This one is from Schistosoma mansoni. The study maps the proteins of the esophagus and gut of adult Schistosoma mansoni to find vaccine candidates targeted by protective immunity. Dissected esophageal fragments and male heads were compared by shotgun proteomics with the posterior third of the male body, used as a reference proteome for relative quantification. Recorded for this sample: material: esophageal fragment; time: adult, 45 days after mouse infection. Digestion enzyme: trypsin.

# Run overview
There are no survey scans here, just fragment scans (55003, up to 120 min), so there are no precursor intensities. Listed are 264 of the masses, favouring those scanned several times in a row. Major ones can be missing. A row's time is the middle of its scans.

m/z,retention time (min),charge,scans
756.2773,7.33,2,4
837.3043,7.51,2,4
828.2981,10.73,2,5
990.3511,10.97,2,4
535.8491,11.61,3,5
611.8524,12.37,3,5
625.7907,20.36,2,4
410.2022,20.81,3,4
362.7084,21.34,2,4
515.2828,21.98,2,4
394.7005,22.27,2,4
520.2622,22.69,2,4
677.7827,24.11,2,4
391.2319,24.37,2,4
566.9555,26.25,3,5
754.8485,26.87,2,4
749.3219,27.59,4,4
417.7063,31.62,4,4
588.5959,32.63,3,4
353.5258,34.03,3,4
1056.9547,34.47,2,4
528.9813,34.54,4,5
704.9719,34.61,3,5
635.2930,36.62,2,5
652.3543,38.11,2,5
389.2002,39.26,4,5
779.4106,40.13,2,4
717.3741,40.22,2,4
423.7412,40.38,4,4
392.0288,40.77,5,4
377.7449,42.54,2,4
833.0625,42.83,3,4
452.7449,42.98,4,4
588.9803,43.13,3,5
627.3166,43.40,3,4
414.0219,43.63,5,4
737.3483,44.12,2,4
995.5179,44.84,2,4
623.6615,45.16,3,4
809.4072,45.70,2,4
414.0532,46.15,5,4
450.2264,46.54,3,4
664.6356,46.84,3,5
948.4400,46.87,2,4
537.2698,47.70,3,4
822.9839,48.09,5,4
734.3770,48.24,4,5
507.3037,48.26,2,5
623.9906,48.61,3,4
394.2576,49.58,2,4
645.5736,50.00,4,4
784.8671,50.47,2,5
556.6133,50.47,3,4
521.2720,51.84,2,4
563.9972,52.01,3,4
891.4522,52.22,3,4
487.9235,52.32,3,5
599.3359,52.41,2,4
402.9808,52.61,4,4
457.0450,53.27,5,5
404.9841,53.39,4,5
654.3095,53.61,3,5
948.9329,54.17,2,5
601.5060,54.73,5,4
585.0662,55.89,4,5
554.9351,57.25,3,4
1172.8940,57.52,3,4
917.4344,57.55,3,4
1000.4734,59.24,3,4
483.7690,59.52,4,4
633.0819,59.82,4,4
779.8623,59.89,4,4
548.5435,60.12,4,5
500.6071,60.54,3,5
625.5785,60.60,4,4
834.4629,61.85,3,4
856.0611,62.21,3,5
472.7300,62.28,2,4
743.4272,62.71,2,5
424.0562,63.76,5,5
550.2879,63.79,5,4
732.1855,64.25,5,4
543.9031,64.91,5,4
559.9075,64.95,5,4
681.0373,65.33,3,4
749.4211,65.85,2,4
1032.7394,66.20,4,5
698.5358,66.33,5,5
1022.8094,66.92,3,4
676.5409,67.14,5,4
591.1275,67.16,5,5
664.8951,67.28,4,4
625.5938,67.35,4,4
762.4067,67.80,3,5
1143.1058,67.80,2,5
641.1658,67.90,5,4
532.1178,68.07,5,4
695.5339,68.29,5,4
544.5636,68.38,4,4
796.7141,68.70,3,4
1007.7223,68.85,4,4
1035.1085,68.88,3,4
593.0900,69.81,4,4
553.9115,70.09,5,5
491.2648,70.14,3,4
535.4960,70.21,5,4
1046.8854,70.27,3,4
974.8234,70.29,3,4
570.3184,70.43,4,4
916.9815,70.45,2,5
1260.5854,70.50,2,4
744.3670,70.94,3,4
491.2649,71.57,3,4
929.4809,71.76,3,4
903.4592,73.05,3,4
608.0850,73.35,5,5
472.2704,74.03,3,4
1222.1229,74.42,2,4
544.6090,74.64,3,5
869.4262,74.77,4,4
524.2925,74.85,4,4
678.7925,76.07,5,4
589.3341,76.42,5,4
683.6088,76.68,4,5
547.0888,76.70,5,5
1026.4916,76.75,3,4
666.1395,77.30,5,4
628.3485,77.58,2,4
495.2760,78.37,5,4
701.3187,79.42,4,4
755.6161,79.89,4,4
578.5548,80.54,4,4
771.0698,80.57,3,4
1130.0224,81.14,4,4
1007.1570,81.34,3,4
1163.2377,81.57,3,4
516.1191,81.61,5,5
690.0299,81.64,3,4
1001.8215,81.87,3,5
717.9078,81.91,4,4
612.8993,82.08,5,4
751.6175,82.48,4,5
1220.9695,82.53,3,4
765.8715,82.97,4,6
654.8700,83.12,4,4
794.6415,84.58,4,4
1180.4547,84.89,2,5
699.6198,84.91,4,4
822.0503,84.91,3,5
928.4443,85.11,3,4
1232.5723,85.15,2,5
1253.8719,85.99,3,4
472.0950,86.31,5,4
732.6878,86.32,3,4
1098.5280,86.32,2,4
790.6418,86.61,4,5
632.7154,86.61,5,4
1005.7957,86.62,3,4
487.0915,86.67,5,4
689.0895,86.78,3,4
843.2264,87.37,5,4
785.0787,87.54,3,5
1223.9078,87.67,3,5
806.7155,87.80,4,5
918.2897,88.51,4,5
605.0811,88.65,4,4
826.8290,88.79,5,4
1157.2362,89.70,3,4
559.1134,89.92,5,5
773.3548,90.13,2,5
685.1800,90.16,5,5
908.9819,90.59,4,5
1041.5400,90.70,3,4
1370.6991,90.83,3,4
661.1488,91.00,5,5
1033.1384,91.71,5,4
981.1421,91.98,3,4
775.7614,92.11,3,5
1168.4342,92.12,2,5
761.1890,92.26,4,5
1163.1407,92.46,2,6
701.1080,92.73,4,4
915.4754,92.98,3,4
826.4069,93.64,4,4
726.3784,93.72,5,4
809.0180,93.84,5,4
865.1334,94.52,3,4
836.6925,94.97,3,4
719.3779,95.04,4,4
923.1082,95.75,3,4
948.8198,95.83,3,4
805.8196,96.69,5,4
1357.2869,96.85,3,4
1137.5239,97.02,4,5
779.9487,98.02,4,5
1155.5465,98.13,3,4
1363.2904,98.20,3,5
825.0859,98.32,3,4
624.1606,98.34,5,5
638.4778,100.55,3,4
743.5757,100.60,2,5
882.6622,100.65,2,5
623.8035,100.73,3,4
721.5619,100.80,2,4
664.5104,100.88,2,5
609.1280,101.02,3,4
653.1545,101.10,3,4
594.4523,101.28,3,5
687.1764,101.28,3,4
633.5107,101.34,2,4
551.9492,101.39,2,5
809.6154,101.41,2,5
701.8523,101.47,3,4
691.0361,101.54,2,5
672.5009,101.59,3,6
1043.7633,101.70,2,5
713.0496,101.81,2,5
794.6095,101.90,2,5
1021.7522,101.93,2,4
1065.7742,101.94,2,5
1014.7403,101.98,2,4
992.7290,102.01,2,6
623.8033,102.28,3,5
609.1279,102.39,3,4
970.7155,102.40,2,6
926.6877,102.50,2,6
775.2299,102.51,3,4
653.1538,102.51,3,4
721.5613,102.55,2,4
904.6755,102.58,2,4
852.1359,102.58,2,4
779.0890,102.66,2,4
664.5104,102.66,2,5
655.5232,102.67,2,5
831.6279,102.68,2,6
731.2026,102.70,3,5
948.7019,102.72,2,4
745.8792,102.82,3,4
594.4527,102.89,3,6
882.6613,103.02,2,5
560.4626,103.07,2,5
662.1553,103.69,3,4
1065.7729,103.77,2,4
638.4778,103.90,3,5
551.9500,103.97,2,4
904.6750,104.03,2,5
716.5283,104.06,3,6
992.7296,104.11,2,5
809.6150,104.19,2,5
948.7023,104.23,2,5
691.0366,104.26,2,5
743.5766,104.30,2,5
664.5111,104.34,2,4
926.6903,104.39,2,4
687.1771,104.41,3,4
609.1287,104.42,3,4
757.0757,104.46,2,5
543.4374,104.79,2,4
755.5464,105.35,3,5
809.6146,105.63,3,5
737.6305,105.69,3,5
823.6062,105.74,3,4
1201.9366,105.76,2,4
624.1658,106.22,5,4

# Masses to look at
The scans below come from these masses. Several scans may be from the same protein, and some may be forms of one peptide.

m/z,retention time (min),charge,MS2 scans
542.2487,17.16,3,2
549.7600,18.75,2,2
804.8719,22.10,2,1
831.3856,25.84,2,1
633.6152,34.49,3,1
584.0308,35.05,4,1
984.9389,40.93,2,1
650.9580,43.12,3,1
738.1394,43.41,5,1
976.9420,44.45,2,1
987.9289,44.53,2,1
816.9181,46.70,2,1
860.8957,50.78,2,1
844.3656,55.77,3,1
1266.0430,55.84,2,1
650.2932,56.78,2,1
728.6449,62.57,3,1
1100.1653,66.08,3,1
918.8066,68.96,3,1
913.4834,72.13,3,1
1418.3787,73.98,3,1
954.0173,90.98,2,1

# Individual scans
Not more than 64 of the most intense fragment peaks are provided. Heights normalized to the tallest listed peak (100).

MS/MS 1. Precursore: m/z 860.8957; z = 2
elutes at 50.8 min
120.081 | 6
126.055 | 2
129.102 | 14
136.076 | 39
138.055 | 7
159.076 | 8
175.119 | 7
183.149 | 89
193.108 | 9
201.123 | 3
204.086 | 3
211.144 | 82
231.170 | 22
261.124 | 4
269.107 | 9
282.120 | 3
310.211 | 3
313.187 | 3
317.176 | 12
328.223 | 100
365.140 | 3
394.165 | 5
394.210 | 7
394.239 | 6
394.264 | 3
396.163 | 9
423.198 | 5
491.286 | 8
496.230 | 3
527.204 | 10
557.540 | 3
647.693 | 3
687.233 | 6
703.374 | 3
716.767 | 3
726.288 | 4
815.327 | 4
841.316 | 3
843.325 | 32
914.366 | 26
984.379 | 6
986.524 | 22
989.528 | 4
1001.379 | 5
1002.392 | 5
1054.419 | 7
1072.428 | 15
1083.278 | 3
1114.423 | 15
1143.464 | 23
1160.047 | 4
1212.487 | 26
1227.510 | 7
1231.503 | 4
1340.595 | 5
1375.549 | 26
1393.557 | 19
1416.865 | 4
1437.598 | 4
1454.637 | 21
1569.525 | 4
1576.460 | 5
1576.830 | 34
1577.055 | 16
Likeliest peptide: GSHNMC[Carbamidomethyl]GVASAASYPLV (confident, 99%)
From: Cathepsin L3 (CL3, B4XC67)
Peak assignments:
y2 231.170
y3 328.223
y4 491.286
b3 282.120
b4 396.163
b5 527.204
b6 687.233
b8 843.325
b9 914.366
b11 1072.428
b12 1143.464
b14 1393.557
y3-H2O 310.211
b11-H2O 1054.419
b13-H2O 1212.487
b14-H2O 1375.549
a8 815.327
int. AS 159.076
int. PL-CO 183.149
int. PL 211.144
int. YP 261.124
Imm-Y 136.076

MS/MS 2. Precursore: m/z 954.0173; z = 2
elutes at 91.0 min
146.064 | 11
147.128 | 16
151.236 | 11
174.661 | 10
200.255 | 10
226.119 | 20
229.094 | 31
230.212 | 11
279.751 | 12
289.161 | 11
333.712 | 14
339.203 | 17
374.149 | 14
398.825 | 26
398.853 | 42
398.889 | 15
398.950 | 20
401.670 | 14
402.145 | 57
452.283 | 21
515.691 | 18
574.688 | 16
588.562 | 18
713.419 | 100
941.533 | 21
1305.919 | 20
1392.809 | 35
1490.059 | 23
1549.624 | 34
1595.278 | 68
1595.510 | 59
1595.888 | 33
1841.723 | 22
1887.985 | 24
Likeliest peptide: [Acetyl]-MNNLPQILIDPIINEK (fairly confident, 90%)
From: Velvet domain-containing protein (A0A3Q0KPJ5)
Peak assignments:
y6 713.419
y8 941.533
y12 1392.809
b3 402.145
a1 146.064
a3 374.149
int. LPQ 339.203
int. LPQI 452.283

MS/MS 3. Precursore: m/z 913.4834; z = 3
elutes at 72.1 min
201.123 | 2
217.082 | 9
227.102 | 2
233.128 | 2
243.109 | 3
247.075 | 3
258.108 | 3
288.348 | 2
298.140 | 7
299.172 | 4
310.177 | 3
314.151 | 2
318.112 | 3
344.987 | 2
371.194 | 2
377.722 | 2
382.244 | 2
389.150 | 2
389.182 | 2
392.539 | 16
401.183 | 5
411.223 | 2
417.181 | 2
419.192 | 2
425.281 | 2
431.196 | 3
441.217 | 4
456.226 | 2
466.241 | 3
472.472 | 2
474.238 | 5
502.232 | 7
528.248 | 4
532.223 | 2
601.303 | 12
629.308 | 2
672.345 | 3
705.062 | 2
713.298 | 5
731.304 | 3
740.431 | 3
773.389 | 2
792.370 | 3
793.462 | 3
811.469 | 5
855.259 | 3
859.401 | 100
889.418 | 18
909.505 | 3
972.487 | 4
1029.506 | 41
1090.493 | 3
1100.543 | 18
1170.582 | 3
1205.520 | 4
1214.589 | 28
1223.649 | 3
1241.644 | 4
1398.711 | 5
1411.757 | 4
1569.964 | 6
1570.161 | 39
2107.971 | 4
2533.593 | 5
Likeliest peptide: ALMDAVATKGPVSVAINAGLPSFSMYK (confident, 99%)
From: Cathepsin L3 (CL3, B4XC67)
Peak assignments:
y2 310.177
y3 441.217
y4 528.248
y7 859.401
y8 972.487
y9 1029.506
y10 1100.543
y11 1214.589
y13 1398.711
b4 431.196
b5 502.232
b6 601.303
b7 672.345
b8 773.389
b13 1241.644
b15 1411.757
b13-H2O 1223.649
a5 474.238
int. NAG 243.109
int. MD 247.075
int. AIN 299.172
int. MDA 318.112
int. KGPV 382.244
int. MDAV 417.181
int. PSFS 419.192
int. PSFSMY 713.298
Likely co-fragmented peptide: SEIPEALLDSNSFMDNSPYYYQR (3+), giving b2 217.082, y3 466.241, y4 629.308, y5 792.370, y6 889.418, y8 1090.493, y9 1205.520

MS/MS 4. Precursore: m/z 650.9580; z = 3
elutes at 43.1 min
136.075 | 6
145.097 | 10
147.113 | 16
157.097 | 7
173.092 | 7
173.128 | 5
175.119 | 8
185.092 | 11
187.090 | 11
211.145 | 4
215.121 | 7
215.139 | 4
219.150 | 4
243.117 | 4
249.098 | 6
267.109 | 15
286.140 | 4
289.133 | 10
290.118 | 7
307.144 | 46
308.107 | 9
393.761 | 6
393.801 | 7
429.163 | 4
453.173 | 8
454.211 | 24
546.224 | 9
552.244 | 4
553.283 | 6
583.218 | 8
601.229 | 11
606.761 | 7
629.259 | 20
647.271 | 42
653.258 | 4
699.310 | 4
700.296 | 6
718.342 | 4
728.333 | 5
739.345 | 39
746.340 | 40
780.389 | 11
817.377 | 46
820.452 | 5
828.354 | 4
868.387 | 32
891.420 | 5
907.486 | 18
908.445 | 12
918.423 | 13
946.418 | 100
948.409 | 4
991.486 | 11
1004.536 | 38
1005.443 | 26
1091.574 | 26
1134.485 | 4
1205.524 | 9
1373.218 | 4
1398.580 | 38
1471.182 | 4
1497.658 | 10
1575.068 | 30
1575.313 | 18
Likeliest peptide: M[Oxidation]LDSTT[Dehydrated]VAEHEGEVFC[Carbamidomethyl]K (doubtful, 25%) / M[Oxidation]LDS[Dehydrated]TTVAEHEGEVFC[Carbamidomethyl]K (doubtful, 25%) / M[Oxidation]LDST[Dehydrated]TVAEHEGEVFC[Carbamidomethyl]K (doubtful, 20%) / M[Oxidation]LD[Dehydrated]STTVAEHEGEVFC[Carbamidomethyl]K (doubtful, 20%)
From: Putative crp1/csrp1/crip1 (G4VJG3)
Peak assignments, taking the likeliest candidate:
y1 147.113
y2 307.144
y3 454.211
y4 553.283
y6 739.345
y7 868.387
y8 1005.443
y9 1134.485
y10 1205.524
b6 647.271
b7 746.340
b8 817.377
b9 946.418
b11²⁺ 606.761
b13 1398.580
b14 1497.658
y2-H2O 289.133
y2-NH3 290.118
b2-H2O 243.117
b5-H2O 546.224
b6-H2O 629.259
b7-H2O 728.333
a7 718.342
a9 918.423
int. TT[Dehydrated]-CO 157.097
int. TT[Dehydrated] 185.092
int. EH-H2O 249.098
int. EH 267.109
int. GEV 286.140
int. FC[Carbamidomethyl] 308.107
int. EHEG 453.173

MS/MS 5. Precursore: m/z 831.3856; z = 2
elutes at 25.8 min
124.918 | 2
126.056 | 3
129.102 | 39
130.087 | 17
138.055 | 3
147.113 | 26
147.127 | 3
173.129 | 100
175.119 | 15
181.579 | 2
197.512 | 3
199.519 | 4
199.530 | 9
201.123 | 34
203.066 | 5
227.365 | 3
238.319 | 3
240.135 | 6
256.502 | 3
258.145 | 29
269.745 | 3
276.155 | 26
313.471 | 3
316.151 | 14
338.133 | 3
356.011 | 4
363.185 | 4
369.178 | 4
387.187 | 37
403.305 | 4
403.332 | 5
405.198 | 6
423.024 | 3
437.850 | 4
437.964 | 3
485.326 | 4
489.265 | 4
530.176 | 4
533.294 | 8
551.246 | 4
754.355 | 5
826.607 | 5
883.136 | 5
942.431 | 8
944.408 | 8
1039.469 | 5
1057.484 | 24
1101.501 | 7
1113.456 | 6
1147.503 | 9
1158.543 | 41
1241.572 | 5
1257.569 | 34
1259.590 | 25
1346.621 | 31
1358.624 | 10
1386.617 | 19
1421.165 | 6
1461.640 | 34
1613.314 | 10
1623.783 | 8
Likeliest peptide: no peptide assigned

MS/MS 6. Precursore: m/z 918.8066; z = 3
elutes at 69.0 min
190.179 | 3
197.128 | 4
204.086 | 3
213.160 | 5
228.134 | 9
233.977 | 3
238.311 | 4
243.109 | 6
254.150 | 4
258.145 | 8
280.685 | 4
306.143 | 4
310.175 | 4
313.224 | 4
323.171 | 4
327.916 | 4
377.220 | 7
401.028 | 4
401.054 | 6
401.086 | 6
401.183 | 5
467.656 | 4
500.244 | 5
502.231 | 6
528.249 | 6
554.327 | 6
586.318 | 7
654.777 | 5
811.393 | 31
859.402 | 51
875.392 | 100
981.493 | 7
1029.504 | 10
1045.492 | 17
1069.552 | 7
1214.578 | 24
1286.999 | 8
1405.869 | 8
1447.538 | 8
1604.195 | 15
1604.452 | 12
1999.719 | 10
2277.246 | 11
Relative to scan 3, the neutral mass is about 15.97 Da heavier. Recurring here: that scan's y2, y4, y7, y9 and y11.
Likeliest peptide: ALM[Oxidation]DAVATKGPVSVAINAGLPSFSMYK (tentative, 60%) / another sequence or form (tentative, 40%)
From: Cathepsin L3 (CL3, B4XC67), if the peptide is right
Peak assignments:
y2 310.175
y4 528.249
y7 859.402
y9 1029.504
y11 1214.578
y21²⁺ 1069.552
int. NAG 243.109
int. GPV 254.150
int. SVA 258.145

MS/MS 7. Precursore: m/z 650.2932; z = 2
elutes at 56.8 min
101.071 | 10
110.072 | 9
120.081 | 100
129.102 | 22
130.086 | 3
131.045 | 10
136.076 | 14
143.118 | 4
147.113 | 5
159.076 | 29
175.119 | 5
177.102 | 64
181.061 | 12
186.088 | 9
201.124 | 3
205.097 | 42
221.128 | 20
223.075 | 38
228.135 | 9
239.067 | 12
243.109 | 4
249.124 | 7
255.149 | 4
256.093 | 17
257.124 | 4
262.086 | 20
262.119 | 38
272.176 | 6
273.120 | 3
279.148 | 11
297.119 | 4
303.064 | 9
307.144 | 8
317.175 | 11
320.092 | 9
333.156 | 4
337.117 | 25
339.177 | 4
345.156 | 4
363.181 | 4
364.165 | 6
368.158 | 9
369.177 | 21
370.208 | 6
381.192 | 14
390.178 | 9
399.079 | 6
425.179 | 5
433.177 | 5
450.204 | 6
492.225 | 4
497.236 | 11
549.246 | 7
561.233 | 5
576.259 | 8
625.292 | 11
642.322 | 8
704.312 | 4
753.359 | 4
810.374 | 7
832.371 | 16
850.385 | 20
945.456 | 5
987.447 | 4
Likeliest peptide: GFGFGQGAGALNM[Oxidation]G (fairly confident, 90%)
From: Putative crp1/csrp1/crip1 (G4VJG3)
Peak assignments:
y2 223.075
y3 337.117
y4 450.204
b2 205.097
b3 262.119
b10 850.385
y2-CH4SO 159.076
y3-CH4SO 273.120
y3-NH3 320.092
y4-NH3 433.177
y6-NH3 561.233
y8-CH4SO 642.322
b6-H2O 576.259
b8-H2O 704.312
b10-H2O 832.371
b11-H2O 945.456
a2 177.102
int. GQ 186.088
int. LN 228.135
int. GQG 243.109
int. QGA 257.124
int. NM[Oxidation] 262.086
int. FGQ 333.156
int. GFGQ 390.178
Imm-Q 101.071
Imm-F 120.081

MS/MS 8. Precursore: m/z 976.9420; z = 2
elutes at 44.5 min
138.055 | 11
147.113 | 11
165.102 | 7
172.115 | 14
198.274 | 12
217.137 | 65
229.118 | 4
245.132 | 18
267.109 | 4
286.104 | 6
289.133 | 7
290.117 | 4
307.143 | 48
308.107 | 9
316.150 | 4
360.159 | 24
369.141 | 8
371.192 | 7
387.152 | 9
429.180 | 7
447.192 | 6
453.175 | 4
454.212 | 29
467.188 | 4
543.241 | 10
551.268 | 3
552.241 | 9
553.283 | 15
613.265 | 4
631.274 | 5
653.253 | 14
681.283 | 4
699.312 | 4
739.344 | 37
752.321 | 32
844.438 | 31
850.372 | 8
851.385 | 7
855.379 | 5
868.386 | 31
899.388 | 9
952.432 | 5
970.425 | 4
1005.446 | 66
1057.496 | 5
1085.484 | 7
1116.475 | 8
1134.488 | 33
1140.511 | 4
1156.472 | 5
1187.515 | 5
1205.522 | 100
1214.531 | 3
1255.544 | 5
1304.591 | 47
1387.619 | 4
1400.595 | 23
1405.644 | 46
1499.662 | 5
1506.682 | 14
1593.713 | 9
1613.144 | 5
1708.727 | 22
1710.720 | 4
Likeliest peptide: MLDSTTVAEHEGEVFC[Carbamidomethyl]K (confident, 99%)
From: Putative crp1/csrp1/crip1 (G4VJG3)
Peak assignments:
y1 147.113
y2 307.143
y3 454.212
y4 553.283
y6 739.344
y7 868.386
y8 1005.446
y9 1134.488
y10 1205.522
y11 1304.591
y12 1405.644
y13 1506.682
y14 1593.713
y15 1708.727
b2 245.132
b3 360.159
b4 447.192
b10 1085.484
b10²⁺ 543.241
b11 1214.531
b13 1400.595
b14 1499.662
y2-H2O 289.133
y2-NH3 290.117
y7-H2O 850.372
y9-H2O 1116.475
y10-H2O 1187.515
y12-H2O 1387.619
b4-H2O 429.180
b6-H2O 631.274
a2 217.137
a10 1057.496
int. LD 229.118
int. EH 267.109
int. FC[Carbamidomethyl] 308.107
int. LDS 316.150
int. EHEG 453.175
int. AEHE 467.188

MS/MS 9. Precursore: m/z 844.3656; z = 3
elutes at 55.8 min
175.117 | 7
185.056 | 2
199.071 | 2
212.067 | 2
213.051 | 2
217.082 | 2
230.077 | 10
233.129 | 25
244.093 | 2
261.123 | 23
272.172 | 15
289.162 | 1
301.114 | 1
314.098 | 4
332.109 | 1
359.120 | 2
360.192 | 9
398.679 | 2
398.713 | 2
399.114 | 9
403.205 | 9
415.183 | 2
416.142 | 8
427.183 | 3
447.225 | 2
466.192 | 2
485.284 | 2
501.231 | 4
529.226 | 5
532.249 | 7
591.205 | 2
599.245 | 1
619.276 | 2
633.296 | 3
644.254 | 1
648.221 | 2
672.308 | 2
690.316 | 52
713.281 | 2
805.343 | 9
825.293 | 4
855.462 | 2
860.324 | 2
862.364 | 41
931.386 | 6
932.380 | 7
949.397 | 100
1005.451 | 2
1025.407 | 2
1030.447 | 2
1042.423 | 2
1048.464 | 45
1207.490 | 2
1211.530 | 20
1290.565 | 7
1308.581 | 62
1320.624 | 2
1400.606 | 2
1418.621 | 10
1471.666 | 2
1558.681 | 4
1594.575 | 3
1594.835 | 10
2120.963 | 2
Likeliest peptide: DNEGIDSEISYPYVSGDGTENNR (confident, 99%)
From: Cathepsin L3 (CL3, B4XC67)
Peak assignments:
y1 175.117
y2 289.162
y3 403.205
y4 532.249
y5 633.296
y6 690.316
y7 805.343
y8 862.364
y9 949.397
y10 1048.464
y11 1211.530
y12 1308.581
y14 1558.681
b2 230.077
b3 359.120
b4 416.142
b5 529.226
b6 644.254
b8 860.324
y6-H2O 672.308
y9-H2O 931.386
y9-H2O²⁺ 466.192
y10-H2O 1030.447
y12-H2O 1290.565
b2-H2O 212.067
b2-NH3 213.051
b4-NH3 399.114
b7-H2O 713.281
b10-H2O 1042.423
a5 501.231
int. SE-H2O 199.071
int. SE 217.082
int. YP-CO 233.129
int. NE 244.093
int. YP 261.123
int. NEG 301.114
int. DSE-H2O 314.098
int. DSE 332.109
int. PYV 360.192
int. EGID 415.183
int. PYVS 447.225
int. PYVSGD 619.276

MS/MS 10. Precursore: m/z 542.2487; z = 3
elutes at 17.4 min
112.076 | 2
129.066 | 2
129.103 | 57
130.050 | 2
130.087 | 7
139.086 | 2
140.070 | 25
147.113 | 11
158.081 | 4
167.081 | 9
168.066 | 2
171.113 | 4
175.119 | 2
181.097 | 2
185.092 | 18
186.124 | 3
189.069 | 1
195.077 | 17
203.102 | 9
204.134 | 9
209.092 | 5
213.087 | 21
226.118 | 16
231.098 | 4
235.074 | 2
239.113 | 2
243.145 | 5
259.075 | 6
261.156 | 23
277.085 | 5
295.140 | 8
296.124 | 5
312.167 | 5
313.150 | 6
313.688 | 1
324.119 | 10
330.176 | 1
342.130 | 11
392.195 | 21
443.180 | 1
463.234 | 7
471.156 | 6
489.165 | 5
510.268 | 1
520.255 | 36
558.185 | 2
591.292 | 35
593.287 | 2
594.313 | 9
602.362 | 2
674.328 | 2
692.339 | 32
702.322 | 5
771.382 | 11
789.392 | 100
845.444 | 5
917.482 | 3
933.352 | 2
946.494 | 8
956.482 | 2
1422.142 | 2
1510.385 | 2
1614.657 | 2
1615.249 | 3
Likeliest peptide: ETEM[Oxidation]SNKPTAGAMGGK (confident, 99%)
From: Putative crp1/csrp1/crip1 (G4VJG3)
Peak assignments:
y1 147.113
y2 204.134
y3 261.156
y4 392.195
y5 463.234
y6 520.255
y7 591.292
y8 692.339
y9 789.392
y10 917.482
b2 231.098
y1-H2O 129.103
y1-NH3 130.087
y2-H2O 186.124
y3-H2O 243.145
y8-H2O 674.328
y9-H2O 771.382
b2-H2O 213.087
b3-H2O 342.130
b4-CH4SO 443.180
b4-H2O 489.165
a2 203.102
int. AG 129.066
int. MG 189.069
int. M[Oxidation]S 235.074
int. EM[Oxidation]-H2O 259.075
int. EM[Oxidation] 277.085
int. SNK-H2O 312.167
int. SNK 330.176

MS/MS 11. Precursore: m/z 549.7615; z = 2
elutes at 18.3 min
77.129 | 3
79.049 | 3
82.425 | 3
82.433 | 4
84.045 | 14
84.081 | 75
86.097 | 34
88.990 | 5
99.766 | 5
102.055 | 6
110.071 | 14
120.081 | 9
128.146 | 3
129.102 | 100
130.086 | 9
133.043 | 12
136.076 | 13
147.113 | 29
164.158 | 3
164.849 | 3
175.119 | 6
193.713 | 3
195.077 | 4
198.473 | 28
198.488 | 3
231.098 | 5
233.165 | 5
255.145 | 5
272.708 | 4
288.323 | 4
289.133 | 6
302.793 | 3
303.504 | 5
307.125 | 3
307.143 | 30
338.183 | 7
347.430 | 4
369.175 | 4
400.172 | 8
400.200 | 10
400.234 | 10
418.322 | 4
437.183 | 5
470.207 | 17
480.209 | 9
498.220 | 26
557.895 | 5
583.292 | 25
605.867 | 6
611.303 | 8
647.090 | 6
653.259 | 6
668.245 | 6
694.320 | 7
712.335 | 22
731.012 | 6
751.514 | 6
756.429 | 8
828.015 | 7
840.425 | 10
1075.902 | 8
Likeliest peptide: EEKEIYC[Carbamidomethyl]K (confident, 99%)
From: Putative crp1/csrp1/crip1 (G4VJG3)
Peak assignments:
y1 147.113
y2 307.143
y3 470.207
y4 583.292
y5 712.335
y6 840.425
y1-H2O 129.102
y1-NH3 130.086
y2-H2O 289.133
y5-H2O 694.320
b3-H2O 369.175
b4-H2O 498.220
b5-H2O 611.303
a1 102.055
a2 231.098
int. IYC[Carbamidomethyl] 437.183
Imm-E-H2O 84.045
Imm-K-NH3 84.081
Imm-L/I 86.097
Imm-C(cam) 133.043
Imm-Y 136.076

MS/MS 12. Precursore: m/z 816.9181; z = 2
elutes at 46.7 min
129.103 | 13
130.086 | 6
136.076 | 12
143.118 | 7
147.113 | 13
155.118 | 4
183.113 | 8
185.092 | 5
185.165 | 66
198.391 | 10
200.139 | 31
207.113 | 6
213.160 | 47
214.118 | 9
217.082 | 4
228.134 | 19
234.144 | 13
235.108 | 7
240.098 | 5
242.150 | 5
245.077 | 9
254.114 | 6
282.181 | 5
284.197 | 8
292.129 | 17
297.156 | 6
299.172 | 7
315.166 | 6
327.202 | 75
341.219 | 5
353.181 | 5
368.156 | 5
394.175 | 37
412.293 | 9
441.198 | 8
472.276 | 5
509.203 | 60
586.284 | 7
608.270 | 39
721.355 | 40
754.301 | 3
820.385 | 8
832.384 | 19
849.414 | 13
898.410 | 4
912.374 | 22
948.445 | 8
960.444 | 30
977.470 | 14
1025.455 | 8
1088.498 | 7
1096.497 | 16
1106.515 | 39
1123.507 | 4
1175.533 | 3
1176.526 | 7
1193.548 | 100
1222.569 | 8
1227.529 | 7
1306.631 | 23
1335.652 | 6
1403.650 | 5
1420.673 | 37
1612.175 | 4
Likeliest peptide: LVNLSEQQLVDC[Carbamidomethyl]SK (confident, 99%)
From: Cathepsin L3 (CL3, B4XC67)
Peak assignments:
y1 147.113
y2 234.144
y3 394.175
y4 509.203
y5 608.270
y6 721.355
y7 849.414
y8 977.470
y9 1106.515
y10 1193.548
y11 1306.631
y12 1420.673
b2 213.160
b3 327.202
y1-H2O 129.103
y1-NH3 130.086
y7-NH3 832.384
y8-NH3 960.444
y9-H2O 1088.498
y10-H2O 1175.533
y10-NH3 1176.526
y12-NH3 1403.650
a2 185.165
int. NL-CO 200.139
int. VN 214.118
int. SE 217.082
int. NL 228.134
int. QL 242.150
int. NLS-H2O 297.156
int. NLS 315.166
int. QLV 341.219
Likely co-fragmented peptide: YAGLMAISAC[Carbamidomethyl]SEGSSK (2+), giving b2 235.108, b3 292.129, y7 754.301, y9 912.374, y10 1025.455, y11 1096.497, y12 1227.529

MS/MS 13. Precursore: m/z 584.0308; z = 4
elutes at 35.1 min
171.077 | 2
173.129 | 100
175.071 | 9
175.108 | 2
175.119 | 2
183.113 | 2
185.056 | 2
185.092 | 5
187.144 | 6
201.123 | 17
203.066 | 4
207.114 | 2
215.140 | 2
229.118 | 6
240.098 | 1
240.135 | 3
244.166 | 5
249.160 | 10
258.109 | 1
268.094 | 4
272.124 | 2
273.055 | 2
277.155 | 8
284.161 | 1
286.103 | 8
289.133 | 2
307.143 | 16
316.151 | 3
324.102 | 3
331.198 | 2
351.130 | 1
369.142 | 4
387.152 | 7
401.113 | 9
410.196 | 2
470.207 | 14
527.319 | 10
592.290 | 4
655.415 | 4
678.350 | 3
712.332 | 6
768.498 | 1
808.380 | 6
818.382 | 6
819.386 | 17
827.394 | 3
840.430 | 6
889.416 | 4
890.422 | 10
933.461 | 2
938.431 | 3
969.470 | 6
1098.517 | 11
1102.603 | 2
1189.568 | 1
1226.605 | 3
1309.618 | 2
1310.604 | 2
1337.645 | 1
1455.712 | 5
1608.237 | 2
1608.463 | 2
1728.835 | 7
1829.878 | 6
Relative to scan 11, this peptide measures about 1234.59 Da heavier. Recurring here: scan 11's y2, y3, y5 and y6.
Likeliest peptide: SLDSTTLC[Carbamidomethyl]TQKEEKEIYC[Carbamidomethyl]K (confident, 99%)
From: Putative crp1/csrp1/crip1 (G4VJG3)
Peak assignments:
y2 307.143
y3 470.207
y5 712.332
y6 840.430
y7 969.470
y8 1098.517
y9 1226.605
y11 1455.712
y12²⁺ 808.380
y13 1728.835
y14 1829.878
b2 201.123
b3 316.151
y2-H2O 289.133
y10-NH3 1337.645
b2-H2O 183.113
a2 173.129
int. DS-CO 175.071
int. DS-H2O 185.056
int. TL-CO 187.144
int. DS 203.066
int. TL 215.140
int. LD 229.118
int. IY-CO 249.160
int. IY 277.155
int. YC[Carbamidomethyl] 324.102

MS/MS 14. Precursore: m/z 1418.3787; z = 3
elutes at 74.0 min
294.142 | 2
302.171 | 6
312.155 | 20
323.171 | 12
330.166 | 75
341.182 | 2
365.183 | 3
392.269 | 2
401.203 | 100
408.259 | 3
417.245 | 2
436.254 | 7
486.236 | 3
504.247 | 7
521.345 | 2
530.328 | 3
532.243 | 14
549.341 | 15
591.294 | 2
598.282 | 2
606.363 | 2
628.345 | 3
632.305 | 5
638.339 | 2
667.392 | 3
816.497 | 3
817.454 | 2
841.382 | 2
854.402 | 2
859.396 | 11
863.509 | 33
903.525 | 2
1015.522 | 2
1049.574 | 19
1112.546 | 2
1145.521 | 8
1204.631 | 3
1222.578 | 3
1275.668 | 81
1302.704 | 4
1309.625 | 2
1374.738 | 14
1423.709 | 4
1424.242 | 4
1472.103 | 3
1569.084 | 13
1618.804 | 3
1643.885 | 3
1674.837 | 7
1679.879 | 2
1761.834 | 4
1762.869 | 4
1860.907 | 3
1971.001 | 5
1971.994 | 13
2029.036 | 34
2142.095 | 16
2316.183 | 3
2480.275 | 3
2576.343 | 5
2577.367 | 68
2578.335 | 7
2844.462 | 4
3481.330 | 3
Likeliest peptide: not identified

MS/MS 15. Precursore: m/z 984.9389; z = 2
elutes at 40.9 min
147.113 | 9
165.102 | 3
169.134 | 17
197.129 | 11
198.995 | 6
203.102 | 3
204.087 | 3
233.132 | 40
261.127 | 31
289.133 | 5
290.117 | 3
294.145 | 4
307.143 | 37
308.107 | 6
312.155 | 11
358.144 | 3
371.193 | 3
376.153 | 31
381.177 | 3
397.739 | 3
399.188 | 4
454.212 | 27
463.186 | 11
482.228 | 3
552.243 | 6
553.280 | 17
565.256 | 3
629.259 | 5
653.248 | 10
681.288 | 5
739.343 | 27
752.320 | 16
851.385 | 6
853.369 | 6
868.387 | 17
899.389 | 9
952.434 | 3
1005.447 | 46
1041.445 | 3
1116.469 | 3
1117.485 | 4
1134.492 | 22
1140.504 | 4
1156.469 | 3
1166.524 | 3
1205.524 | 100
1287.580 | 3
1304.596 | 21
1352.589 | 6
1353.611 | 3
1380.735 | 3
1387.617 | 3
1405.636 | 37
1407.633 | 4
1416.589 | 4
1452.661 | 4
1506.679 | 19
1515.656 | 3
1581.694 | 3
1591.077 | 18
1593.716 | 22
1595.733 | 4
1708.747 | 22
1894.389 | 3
Relative to scan 8, the neutral mass is about 15.99 Da heavier. Recurring here: scan 8's y8, y9, y10, y11, y12, y13, y14 and y15. Moved by the same mass: that scan's b2 to 261.127, b3 to 376.153, b4 to 463.186, b13 to 1416.589, b14 to 1515.656.
Likeliest peptide: M[Oxidation]LDSTTVAEHEGEVFC[Carbamidomethyl]K (confident, 99%)
From: Putative crp1/csrp1/crip1 (G4VJG3)
Peak assignments:
y1 147.113
y2 307.143
y3 454.212
y4 553.280
y6 739.343
y7 868.387
y8 1005.447
y9 1134.492
y10 1205.524
y11 1304.596
y12 1405.636
y13 1506.679
y14 1593.716
y15 1708.747
b2 261.127
b3 376.153
b4 463.186
b13 1416.589
b14 1515.656
y2-H2O 289.133
y2-NH3 290.117
y9-H2O 1116.469
b2-CH4SO 197.129
b3-CH4SO 312.155
b3-H2O 358.144
b4-CH4SO 399.188
b11-CH4SO 1166.524
b13-CH4SO 1352.589
a2 233.132
int. TT 203.102
int. FC[Carbamidomethyl] 308.107

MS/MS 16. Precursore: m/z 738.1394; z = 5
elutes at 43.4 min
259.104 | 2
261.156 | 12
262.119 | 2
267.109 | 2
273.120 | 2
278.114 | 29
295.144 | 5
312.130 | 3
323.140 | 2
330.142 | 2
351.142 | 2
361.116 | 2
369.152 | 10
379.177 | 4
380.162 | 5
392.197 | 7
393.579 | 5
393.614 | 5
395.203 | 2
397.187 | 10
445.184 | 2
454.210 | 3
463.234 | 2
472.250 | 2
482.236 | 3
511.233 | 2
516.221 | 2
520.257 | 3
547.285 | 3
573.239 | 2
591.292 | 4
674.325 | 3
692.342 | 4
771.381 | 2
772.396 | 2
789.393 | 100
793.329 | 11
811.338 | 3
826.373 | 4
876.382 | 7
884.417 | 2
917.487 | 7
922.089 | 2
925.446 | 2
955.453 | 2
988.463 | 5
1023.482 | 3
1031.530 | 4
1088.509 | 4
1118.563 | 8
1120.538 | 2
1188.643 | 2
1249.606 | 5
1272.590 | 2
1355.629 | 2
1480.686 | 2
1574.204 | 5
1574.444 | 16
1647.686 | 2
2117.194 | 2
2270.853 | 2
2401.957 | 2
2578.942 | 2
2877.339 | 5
Against scan 10, the neutral mass is about 2061.94 Da heavier. The peaks in common include scan 10's y3, y4, y5, y6, y7, y8, y9 and y10.
Likeliest peptide: GYGFGGGSGALNMDTGTHVGNKETEMSNKPTAGAMGGK (fairly confident, 90%)
From: Putative crp1/csrp1/crip1 (G4VJG3)
Peak assignments:
y3 261.156
y4 392.197
y5 463.234
y6 520.257
y7 591.292
y8 692.342
y9 789.393
y9²⁺ 395.203
y10 917.487
y11 1031.530
y12 1118.563
y13 1249.606
b3 278.114
b10 811.338
y8-H2O 674.325
y9-H2O 771.381
b10-H2O 793.329
int. GGGS 259.104
int. GFG 262.119
int. GSGA 273.120
int. NMD 361.116

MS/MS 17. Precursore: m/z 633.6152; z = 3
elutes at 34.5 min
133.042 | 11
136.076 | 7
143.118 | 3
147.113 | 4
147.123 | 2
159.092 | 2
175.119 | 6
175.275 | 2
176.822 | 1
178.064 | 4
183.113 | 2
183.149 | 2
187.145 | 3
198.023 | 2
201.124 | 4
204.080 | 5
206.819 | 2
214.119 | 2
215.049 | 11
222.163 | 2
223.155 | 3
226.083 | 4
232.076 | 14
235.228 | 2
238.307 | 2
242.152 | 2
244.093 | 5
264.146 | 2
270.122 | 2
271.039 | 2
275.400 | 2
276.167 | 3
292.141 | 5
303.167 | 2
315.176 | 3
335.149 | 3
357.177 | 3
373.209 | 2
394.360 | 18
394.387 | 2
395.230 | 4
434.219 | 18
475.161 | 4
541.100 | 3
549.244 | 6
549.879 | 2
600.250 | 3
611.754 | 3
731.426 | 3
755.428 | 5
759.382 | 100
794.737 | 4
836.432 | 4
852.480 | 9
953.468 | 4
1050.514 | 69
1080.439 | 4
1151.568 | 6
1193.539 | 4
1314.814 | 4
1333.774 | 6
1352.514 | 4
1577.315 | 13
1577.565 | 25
Likeliest peptide: AC[Carbamidomethyl]QDIC[Carbamidomethyl]TPGHPIDVC[Carbamidomethyl]R (confident, 99%)
From: Putative kunitz-type protease inhibitor (A0A3Q0KUE0)
Peak assignments:
y1 175.119
y2 335.149
y3 434.219
y4 549.244
y6 759.382
y8 953.468
y9 1050.514
y10 1151.568
b2 232.076
b4 475.161
a2 204.080
int. QD 244.093
int. PGH 292.141
int. QDI 357.177
Imm-C(cam) 133.042

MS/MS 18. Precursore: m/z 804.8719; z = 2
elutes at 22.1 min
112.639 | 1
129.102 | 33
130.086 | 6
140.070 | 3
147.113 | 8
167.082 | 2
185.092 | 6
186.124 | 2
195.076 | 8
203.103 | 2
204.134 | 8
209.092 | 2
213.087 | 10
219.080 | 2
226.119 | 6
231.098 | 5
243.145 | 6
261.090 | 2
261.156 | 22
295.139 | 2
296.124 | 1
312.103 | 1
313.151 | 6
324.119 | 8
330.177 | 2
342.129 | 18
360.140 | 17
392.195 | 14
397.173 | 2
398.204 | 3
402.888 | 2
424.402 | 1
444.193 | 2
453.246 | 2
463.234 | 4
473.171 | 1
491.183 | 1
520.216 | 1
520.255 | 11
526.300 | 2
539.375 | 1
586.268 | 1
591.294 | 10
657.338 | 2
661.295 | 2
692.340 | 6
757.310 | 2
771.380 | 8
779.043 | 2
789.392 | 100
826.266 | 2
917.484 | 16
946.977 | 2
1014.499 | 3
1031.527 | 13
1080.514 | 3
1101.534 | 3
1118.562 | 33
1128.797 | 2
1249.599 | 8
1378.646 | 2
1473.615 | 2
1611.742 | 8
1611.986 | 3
Compared with scan 10, the neutral mass is about 16.00 Da lighter. Shared peaks include that scan's y3, y4, y5, y6, y7, y8, y9 and y10.
Likeliest peptide: ETEMSNKPTAGAMGGK (confident, 99%)
From: Putative crp1/csrp1/crip1 (G4VJG3)
Peak assignments:
y1 147.113
y2 204.134
y3 261.156
y4 392.195
y5 463.234
y6 520.255
y7 591.294
y8 692.340
y9 789.392
y10 917.484
y11 1031.527
y12 1118.562
y13 1249.599
y14 1378.646
b2 231.098
b3 360.140
b4 491.183
y1-H2O 129.102
y1-NH3 130.086
y2-H2O 186.124
y3-H2O 243.145
y9-H2O 771.380
y11-NH3 1014.499
y12-NH3 1101.534
b2-H2O 213.087
b3-H2O 342.129
b4-H2O 473.171
a2 203.103
int. MS 219.080
int. EM 261.090
int. SNK 330.177
int. PTAGA 398.204

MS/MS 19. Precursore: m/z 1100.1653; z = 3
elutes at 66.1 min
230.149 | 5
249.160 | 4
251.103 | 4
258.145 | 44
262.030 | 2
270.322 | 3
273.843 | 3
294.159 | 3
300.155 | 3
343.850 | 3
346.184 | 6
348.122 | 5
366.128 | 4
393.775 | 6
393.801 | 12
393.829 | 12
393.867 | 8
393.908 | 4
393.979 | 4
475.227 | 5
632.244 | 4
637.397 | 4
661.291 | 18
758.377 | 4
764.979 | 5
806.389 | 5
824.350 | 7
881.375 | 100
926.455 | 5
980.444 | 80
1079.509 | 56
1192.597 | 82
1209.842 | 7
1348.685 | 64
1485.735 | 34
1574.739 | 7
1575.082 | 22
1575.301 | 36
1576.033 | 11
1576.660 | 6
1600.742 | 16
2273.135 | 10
Likeliest peptide: SGIYSDTDC[Carbamidomethyl]EGTLDALDHGVLVVGYGEENGR (fairly confident, 90%)
From: Cathepsin L3 (CL3, B4XC67)
Peak assignments:
y3 346.184
y4 475.227
y6 661.291
y7 824.350
y8 881.375
y9 980.444
y10 1079.509
y11 1192.597
y13 1348.685
y14 1485.735
b3 258.145
a3 230.149
int. YS 251.103
int. LDA 300.155
int. YSD-H2O 348.122
int. YSD 366.128

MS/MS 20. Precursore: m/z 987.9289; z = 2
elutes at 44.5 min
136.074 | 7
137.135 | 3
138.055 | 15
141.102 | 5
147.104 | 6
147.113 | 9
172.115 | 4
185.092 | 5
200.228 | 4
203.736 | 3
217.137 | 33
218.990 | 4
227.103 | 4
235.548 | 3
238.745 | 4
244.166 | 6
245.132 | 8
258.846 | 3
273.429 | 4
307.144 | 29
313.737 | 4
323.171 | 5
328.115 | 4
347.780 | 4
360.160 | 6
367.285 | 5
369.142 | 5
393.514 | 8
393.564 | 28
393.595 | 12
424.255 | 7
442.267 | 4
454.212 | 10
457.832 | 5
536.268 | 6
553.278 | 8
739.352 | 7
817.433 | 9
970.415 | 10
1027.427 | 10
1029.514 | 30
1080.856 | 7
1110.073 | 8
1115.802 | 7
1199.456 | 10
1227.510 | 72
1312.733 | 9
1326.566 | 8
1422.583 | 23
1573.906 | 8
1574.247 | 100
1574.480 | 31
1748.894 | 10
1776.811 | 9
Compared with scan 8, this peptide measures about 21.97 Da heavier. Shared peaks include that scan's b2, b3, y1, y2, y3, y4 and y6. Moved by the same mass: that scan's b13 to 1422.583, y8 to 1027.427, y10 to 1227.510, y11 to 1326.566.
Likeliest peptide: MLDSTTVAEHEGEVFC[Carbamidomethyl]K, carrying a sodium ion in place of a proton (+21.982 Da) at an undetermined site (fairly confident, 90%)
From: Putative crp1/csrp1/crip1 (G4VJG3)
Peak assignments:
y1 147.113
y2 307.144
y3 454.212
y4 553.278
y6 739.352
y8 1027.427
y10 1227.510
y11 1326.566
b2 245.132
b3 360.160
b13 1422.583
a2 217.137

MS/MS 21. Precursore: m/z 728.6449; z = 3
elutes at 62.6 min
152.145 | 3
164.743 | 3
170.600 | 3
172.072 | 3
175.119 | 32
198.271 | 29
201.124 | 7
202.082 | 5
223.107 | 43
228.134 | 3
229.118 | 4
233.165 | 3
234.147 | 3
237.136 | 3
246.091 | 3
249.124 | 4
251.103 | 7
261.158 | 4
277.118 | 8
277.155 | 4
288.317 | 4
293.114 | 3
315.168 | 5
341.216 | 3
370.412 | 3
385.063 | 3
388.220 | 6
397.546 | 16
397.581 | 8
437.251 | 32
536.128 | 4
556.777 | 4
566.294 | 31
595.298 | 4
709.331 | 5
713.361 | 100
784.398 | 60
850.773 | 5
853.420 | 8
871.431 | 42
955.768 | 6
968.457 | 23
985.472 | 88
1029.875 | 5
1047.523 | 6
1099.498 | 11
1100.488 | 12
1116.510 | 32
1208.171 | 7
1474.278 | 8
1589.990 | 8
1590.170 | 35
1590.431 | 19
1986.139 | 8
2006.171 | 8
Likeliest peptide: SYGNN[Deamidated]GC[Carbamidomethyl]SGGLMNSAFEYVR (leaning, 70%) / SYGN[Deamidated]NGC[Carbamidomethyl]SGGLMNSAFEYVR (doubtful, 15%) / SYGNNGC[Carbamidomethyl]SGGLMNSAFEYVR at M+1 (doubtful, 5%)
From: Cathepsin L3 (CL3, B4XC67)
Peak assignments, taking the likeliest candidate:
y1 175.119
y3 437.251
y4 566.294
y5 713.361
y6 784.398
y7 871.431
y8 985.472
y9 1116.510
b2 251.103
y7-H2O 853.420
y9-NH3 1099.498
a2 223.107
int. GN 172.072
int. NS 202.082
int. GGL 228.134
int. MN 246.091
int. FE-CO 249.124
int. FE 277.118
int. EY 293.114
int. SGGL 315.168

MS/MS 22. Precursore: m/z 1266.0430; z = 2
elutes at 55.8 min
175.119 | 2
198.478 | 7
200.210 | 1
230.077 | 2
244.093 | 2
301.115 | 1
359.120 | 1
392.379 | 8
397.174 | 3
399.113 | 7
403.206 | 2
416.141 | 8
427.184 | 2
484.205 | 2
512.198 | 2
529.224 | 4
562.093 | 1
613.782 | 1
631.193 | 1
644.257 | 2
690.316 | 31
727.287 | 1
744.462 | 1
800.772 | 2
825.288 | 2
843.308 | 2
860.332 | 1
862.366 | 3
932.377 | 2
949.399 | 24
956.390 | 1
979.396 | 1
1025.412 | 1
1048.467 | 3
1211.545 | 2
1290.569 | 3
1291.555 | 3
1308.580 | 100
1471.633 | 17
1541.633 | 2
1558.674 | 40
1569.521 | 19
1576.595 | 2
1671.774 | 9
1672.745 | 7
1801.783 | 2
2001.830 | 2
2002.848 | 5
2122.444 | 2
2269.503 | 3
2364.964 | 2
The same neutral mass as scan 9, at another charge and at about the same time. Shared peaks include scan 9's y3, y6, y8, y9, y10, y11, y12 and y14.
Likeliest peptide: DNEGIDSEISYPYVSGDGTENNR (confident, 99%)
From: Cathepsin L3 (CL3, B4XC67)
Peak assignments:
y1 175.119
y3 403.206
y6 690.316
y8 862.366
y9 949.399
y10 1048.467
y11 1211.545
y12 1308.580
y13 1471.633
y14 1558.674
y15 1671.774
y18 2002.848
b2 230.077
b3 359.120
b4 416.141
b5 529.224
b6 644.257
b8 860.332
y9-NH3 932.377
y12-H2O 1290.569
y12-NH3 1291.555
y14-NH3 1541.633
b4-NH3 399.113
b5-NH3 512.198
b8-NH3 843.308
b9-NH3 956.390
int. NE 244.093
int. NEG 301.115

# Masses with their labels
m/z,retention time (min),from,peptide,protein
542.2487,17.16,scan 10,ETEM[Oxidation]SNKPTAGAMGGK,Putative crp1/csrp1/crip1 (G4VJG3)
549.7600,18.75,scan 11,EEKEIYC[Carbamidomethyl]K,Putative crp1/csrp1/crip1 (G4VJG3)
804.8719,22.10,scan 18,ETEMSNKPTAGAMGGK,Putative crp1/csrp1/crip1 (G4VJG3)
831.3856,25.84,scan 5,unassigned,-
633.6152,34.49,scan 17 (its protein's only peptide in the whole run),AC[Carbamidomethyl]QDIC[Carbamidomethyl]TPGHPIDVC[Carbamidomethyl]R,Putative kunitz-type protease inhibitor (A0A3Q0KUE0) (rests on one peptide)
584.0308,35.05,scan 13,SLDSTTLC[Carbamidomethyl]TQKEEKEIYC[Carbamidomethyl]K,Putative crp1/csrp1/crip1 (G4VJG3)
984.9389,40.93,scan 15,M[Oxidation]LDSTTVAEHEGEVFC[Carbamidomethyl]K,Putative crp1/csrp1/crip1 (G4VJG3)
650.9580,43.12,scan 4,M[Oxidation]LDSTT[Dehydrated]VAEHEGEVFC[Carbamidomethyl]K (site uncertain),Putative crp1/csrp1/crip1 (G4VJG3)
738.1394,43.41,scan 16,GYGFGGGSGALNMDTGTHVGNKETEMSNKPTAGAMGGK,Putative crp1/csrp1/crip1 (G4VJG3)
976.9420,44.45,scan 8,MLDSTTVAEHEGEVFC[Carbamidomethyl]K,Putative crp1/csrp1/crip1 (G4VJG3)
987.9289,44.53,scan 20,MLDSTTVAEHEGEVFC[Carbamidomethyl]K + a sodium ion in place of a proton (+21.982 Da) (site open),Putative crp1/csrp1/crip1 (G4VJG3)
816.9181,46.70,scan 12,LVNLSEQQLVDC[Carbamidomethyl]SK,CL3
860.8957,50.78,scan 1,GSHNMC[Carbamidomethyl]GVASAASYPLV,CL3
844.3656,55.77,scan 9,DNEGIDSEISYPYVSGDGTENNR,CL3
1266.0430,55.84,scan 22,DNEGIDSEISYPYVSGDGTENNR,CL3
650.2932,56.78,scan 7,GFGFGQGAGALNM[Oxidation]G,Putative crp1/csrp1/crip1 (G4VJG3)
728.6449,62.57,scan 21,SYGNN[Deamidated]GC[Carbamidomethyl]SGGLMNSAFEYVR (uncertain),CL3
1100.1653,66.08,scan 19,SGIYSDTDC[Carbamidomethyl]EGTLDALDHGVLVVGYGEENGR,CL3
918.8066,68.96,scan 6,ALM[Oxidation]DAVATKGPVSVAINAGLPSFSMYK (uncertain),"CL3, if the peptide is right"
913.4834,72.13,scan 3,ALMDAVATKGPVSVAINAGLPSFSMYK,CL3
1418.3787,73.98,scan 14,unassigned,-
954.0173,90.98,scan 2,[Acetyl]-MNNLPQILIDPIINEK,Velvet domain-containing protein (A0A3Q0KPJ5)

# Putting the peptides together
- Scans 1, 3, 9, 12, 19, 21 and 22: 6 peptides of Cathepsin L3 (CL3, B4XC67). These scans cover residues 192-248, 273-330 and 354-370 of its 370 residues. Scan 6 may belong here too.
- Scans 4, 7, 8, 10, 11, 13, 15, 16, 18 and 20: 6 peptides of Putative crp1/csrp1/crip1 (G4VJG3). These scans cover residues 39-55, 66-103, 147-165 and 176-189 of its 189 residues.